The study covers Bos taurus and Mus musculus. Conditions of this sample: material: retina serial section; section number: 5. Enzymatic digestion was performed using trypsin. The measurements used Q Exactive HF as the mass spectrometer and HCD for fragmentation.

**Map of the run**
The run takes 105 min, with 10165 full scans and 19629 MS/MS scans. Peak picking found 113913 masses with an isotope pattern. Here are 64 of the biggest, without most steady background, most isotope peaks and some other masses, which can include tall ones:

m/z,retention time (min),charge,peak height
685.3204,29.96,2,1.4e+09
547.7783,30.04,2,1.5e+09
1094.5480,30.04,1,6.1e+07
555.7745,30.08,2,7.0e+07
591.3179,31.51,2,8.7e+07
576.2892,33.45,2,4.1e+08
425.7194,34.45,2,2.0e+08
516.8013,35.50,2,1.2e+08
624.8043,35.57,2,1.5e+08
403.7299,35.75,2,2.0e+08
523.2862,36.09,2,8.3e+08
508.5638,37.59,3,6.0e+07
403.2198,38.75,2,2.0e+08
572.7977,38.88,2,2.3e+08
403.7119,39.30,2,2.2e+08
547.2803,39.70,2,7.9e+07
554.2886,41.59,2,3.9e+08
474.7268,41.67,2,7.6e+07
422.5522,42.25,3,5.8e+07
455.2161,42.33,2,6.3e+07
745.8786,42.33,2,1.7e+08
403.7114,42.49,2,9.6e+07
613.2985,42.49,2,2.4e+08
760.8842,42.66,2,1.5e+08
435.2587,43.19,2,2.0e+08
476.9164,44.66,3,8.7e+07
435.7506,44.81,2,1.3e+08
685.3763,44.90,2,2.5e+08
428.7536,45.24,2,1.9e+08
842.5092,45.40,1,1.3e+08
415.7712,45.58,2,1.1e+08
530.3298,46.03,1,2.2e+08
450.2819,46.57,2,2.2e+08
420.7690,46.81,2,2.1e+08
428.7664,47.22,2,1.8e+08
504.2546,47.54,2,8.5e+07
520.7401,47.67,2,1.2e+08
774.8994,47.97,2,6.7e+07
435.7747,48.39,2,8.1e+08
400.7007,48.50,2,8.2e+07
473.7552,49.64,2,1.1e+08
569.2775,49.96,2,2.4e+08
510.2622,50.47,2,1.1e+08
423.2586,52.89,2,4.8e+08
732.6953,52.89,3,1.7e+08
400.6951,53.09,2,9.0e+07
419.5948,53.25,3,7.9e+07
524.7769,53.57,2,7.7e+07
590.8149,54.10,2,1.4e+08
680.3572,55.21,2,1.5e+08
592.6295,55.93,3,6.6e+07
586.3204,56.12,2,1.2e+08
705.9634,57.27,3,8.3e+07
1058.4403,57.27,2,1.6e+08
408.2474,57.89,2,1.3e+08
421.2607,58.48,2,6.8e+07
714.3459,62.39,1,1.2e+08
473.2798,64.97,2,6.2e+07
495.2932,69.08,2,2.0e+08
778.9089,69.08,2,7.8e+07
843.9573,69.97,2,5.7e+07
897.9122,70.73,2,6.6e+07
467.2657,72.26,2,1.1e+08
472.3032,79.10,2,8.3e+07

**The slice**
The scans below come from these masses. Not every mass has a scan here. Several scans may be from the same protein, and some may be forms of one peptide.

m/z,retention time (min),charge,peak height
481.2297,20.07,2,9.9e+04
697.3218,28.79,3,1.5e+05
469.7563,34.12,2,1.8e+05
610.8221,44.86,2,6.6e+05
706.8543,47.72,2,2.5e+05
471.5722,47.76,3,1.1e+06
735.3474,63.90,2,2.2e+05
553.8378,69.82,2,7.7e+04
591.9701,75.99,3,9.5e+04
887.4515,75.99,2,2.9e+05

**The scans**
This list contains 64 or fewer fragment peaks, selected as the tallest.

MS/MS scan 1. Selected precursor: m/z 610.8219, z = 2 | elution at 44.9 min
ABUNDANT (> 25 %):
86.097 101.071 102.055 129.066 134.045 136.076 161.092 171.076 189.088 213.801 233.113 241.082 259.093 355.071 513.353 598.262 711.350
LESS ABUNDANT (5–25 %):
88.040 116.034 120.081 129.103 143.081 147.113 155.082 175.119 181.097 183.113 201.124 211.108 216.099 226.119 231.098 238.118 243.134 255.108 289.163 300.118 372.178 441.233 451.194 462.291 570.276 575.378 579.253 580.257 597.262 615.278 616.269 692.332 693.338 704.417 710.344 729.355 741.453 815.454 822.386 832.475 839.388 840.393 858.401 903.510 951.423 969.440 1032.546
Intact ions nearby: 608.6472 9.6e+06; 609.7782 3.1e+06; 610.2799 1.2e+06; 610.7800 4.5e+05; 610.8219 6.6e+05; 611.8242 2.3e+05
Interpretation: TSEAQELTTIK 0.99
Protein: WD repeat domain 17 (Wdr17, E9Q271)
Peak labels:
imm. L/I: 86.097
imm. Q: 101.071
imm. E: 102.055
y1-H2O: 129.103
y1: 147.113
a2: 161.092
b2-H2O: 171.076
b2: 189.088
b3-H2O: 300.118
y4: 462.291
y5: 575.378
y6: 704.417
y7-NH3: 815.454
y7: 832.475
y8: 903.510
y9: 1032.546

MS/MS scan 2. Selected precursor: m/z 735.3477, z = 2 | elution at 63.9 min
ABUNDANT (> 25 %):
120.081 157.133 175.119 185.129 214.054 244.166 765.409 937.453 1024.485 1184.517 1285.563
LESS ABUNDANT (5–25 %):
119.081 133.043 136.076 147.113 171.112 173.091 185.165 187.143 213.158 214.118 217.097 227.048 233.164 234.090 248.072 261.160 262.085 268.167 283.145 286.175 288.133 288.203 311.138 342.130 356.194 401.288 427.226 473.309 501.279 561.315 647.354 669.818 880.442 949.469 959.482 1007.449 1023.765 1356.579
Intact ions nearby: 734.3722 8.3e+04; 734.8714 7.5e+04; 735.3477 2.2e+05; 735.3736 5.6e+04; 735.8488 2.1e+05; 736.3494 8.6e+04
Interpretation: IATC(cam)SGDGFC(cam)IIR 0.99
Protein: WD repeat domain 17 (Wdr17, E9Q271)
Peak labels:
imm. F: 120.081
imm. C(cam): 133.043
a2: 157.133
int. AT: 173.091
y1: 175.119
b2: 185.129
int. TC(cam)-CO: 234.090
int. C(cam)S: 248.072
int. TC(cam): 262.085
b3-H2O: 268.167
b3: 286.175
y2: 288.203
y3: 401.288
y4: 561.315
y6: 765.409
y7: 880.442
y8: 937.453
y9-NH3: 1007.449
y9: 1024.485
y10: 1184.517
y11: 1285.563
y12: 1356.579

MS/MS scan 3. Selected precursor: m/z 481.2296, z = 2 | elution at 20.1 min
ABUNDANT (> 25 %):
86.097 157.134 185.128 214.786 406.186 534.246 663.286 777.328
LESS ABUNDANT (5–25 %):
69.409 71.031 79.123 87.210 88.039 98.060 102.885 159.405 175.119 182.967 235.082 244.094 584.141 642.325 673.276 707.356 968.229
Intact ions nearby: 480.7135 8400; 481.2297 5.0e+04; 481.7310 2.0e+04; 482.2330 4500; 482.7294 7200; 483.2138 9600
Interpretation: ALNEQAC(cam)R 0.99
Protein: Phospholipid transfer protein C2CD2L (C2cd2l, Q80X80)
Peak labels:
imm. L/I: 86.097
a2: 157.134
y1: 175.119
b2: 185.128
int. NE: 244.094
y3: 406.186
y4: 534.246
y5: 663.286
y6: 777.328

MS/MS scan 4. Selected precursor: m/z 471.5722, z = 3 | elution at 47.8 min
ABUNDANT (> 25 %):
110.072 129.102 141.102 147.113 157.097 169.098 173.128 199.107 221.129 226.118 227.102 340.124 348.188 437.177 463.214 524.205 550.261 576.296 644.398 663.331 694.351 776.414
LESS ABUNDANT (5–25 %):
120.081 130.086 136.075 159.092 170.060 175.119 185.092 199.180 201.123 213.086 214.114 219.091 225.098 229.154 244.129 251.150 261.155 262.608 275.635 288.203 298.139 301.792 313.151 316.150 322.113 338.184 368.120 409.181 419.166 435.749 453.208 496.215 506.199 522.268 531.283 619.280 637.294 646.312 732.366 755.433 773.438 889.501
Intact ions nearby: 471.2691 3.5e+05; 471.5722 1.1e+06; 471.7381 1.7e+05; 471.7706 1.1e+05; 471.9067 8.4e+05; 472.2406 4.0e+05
Interpretation: SPDSHLLSLDSNK 0.99
Protein: Interphotoreceptor matrix proteoglycan 1 (Impg1, Q8R1W8)
Peak labels:
imm. H: 110.072
y1-H2O: 129.102
y1-NH3: 130.086
y1: 147.113
a2: 157.097
b2: 185.092
y2-NH3: 244.129
y2: 261.155
b5^2: 262.608
int. SLD-H2O: 298.139
int. SLD: 316.150
int. DSH-H2O: 322.113
int. SHL: 338.184
int. DSH: 340.124
y3: 348.188
int. PDSH: 437.177
int. DSHL: 453.208
y4: 463.214
a5: 496.215
b5-H2O: 506.199
b5: 524.205
int. PDSHL: 550.261
y5: 576.296
b6-H2O: 619.280
b6: 637.294
y6: 663.331
b7-H2O: 732.366
y7: 776.414
y8: 889.501

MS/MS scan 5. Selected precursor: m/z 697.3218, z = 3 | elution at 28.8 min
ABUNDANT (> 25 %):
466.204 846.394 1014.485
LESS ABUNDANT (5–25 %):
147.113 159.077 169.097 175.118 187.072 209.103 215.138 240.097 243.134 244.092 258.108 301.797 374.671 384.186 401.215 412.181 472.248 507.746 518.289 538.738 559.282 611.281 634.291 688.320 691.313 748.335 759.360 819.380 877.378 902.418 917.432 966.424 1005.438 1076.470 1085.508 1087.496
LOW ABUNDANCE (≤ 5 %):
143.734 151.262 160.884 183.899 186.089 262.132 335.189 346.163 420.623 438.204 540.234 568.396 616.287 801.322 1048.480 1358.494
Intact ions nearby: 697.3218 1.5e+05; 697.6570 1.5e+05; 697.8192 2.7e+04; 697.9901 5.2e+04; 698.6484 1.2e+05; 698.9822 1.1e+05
Interpretation: HAAGEPAGGEQAPASAESAPER 0.99
Protein: APC membrane recruitment protein 2 (Amer2, Q8CCJ4)
Peak labels:
int. AS: 159.077
int. PA: 169.097
y1: 175.118
int. GE: 187.072
b2: 209.103
int. EQ-H2O: 240.097
int. GGE: 244.092
int. EQ: 258.108
b3-H2O: 262.132
b8^2: 346.163
b9^2: 374.671
y3-NH3: 384.186
y3: 401.215
int. PAGGE: 412.181
b5: 466.204
y4: 472.248
y10^2: 507.746
b12^2: 538.738
y5: 559.282
b7-H2O: 616.287
b7: 634.291
y6: 688.320
b8: 691.313
b9: 748.335
y7: 759.360
y8: 846.394
b10: 877.378
y9: 917.432
b11: 1005.438
y10: 1014.485
a12: 1048.480
b12: 1076.470
y11: 1085.508

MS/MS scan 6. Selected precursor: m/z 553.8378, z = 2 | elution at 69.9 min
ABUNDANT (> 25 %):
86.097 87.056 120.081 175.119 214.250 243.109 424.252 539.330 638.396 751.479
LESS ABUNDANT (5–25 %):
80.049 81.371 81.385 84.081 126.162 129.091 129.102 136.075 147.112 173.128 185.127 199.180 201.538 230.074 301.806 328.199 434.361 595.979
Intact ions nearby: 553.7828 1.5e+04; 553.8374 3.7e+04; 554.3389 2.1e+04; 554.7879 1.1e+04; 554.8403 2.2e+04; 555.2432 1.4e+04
Interpretation: AGNLLVPLGPR 0.99
Protein: Cullin-9 (Cul9, Q80TT8)
Peak labels:
imm. L/I: 86.097
imm. N: 87.056
y1: 175.119
b3: 243.109
y5: 539.330
y6: 638.396
y7: 751.479

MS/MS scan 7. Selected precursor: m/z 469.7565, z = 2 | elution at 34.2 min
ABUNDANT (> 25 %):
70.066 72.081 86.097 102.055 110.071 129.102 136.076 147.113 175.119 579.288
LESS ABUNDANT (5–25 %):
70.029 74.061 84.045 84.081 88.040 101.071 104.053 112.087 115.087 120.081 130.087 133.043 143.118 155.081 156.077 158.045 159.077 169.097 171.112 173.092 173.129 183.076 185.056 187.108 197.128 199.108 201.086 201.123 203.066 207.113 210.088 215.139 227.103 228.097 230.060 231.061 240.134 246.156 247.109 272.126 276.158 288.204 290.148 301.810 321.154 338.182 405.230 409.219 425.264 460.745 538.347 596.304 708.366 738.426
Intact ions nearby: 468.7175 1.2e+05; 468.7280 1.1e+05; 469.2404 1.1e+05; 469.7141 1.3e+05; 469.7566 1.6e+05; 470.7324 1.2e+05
Interpretation: EAAEIHLR 0.99
Protein: WD repeat domain 17 (Wdr17, E9Q271)
Peak labels:
imm. E-H2O: 84.045
imm. L/I: 86.097
a1: 102.055
imm. H: 110.071
imm. R-NH3: 112.087
a2: 173.092
y1: 175.119
b2-H2O: 183.076
b2: 201.086
b3: 272.126
y2: 288.204
y7^2: 405.230
y3: 425.264
precursor-H2O^2: 460.745
y4: 538.347
y6: 738.426

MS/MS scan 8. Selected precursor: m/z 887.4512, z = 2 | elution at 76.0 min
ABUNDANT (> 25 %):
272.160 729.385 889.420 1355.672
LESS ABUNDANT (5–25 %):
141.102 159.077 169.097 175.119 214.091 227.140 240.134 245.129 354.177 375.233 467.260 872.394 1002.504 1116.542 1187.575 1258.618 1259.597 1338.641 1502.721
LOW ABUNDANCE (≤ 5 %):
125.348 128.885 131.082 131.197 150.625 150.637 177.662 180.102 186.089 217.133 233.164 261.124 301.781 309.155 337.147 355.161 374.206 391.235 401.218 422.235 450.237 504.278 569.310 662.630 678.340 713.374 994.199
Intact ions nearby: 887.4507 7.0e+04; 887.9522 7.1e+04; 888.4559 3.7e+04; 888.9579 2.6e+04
Interpretation: SALFPAANIC(cam)PQESLR 0.99
Protein: Interphotoreceptor matrix proteoglycan 1 (Impg1, Q8R1W8)
Peak labels:
a2: 131.082
int. PA-CO: 141.102
b2: 159.077
int. PA: 169.097
y1: 175.119
int. FP-CO: 217.133
int. PAA: 240.134
int. FP: 245.129
b3: 272.160
int. PAAN: 354.177
int. PQE: 355.161
y3: 375.233
b4-H2O: 401.218
int. PAANI: 467.260
y4: 504.278
b6-H2O: 569.310
y12^2: 678.340
y6: 729.385
y7-NH3: 872.394
y7: 889.420
y8: 1002.504
y9: 1116.542
y10: 1187.575
y11: 1258.618
y12-NH3: 1338.641
y12: 1355.672
y13: 1502.721

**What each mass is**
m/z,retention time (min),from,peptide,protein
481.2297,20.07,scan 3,ALNEQAC(cam)R,C2cd2l
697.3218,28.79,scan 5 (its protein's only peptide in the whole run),HAAGEPAGGEQAPASAESAPER,Amer2 (rests on one peptide)
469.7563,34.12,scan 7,EAAEIHLR,Wdr17
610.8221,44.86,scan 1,TSEAQELTTIK,Wdr17
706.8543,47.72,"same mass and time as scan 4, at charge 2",SPDSHLLSLDSNK,Impg1
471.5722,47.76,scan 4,SPDSHLLSLDSNK,Impg1
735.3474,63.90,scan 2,IATC(cam)SGDGFC(cam)IIR,Wdr17
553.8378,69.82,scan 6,AGNLLVPLGPR,Cul9
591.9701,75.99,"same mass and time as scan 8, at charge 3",SALFPAANIC(cam)PQESLR,Impg1
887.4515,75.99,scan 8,SALFPAANIC(cam)PQESLR,Impg1

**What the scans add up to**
- Scans 1, 2 and 7: 3 peptides of WD repeat domain 17 (Wdr17, E9Q271). These scans cover residues 496-508, 792-802 and 821-828 of its 1322 residues.
- Scans 4 and 8: 2 peptides of Interphotoreceptor matrix proteoglycan 1 (Impg1, Q8R1W8). These scans cover residues 71-86 and 320-332 of its 798 residues.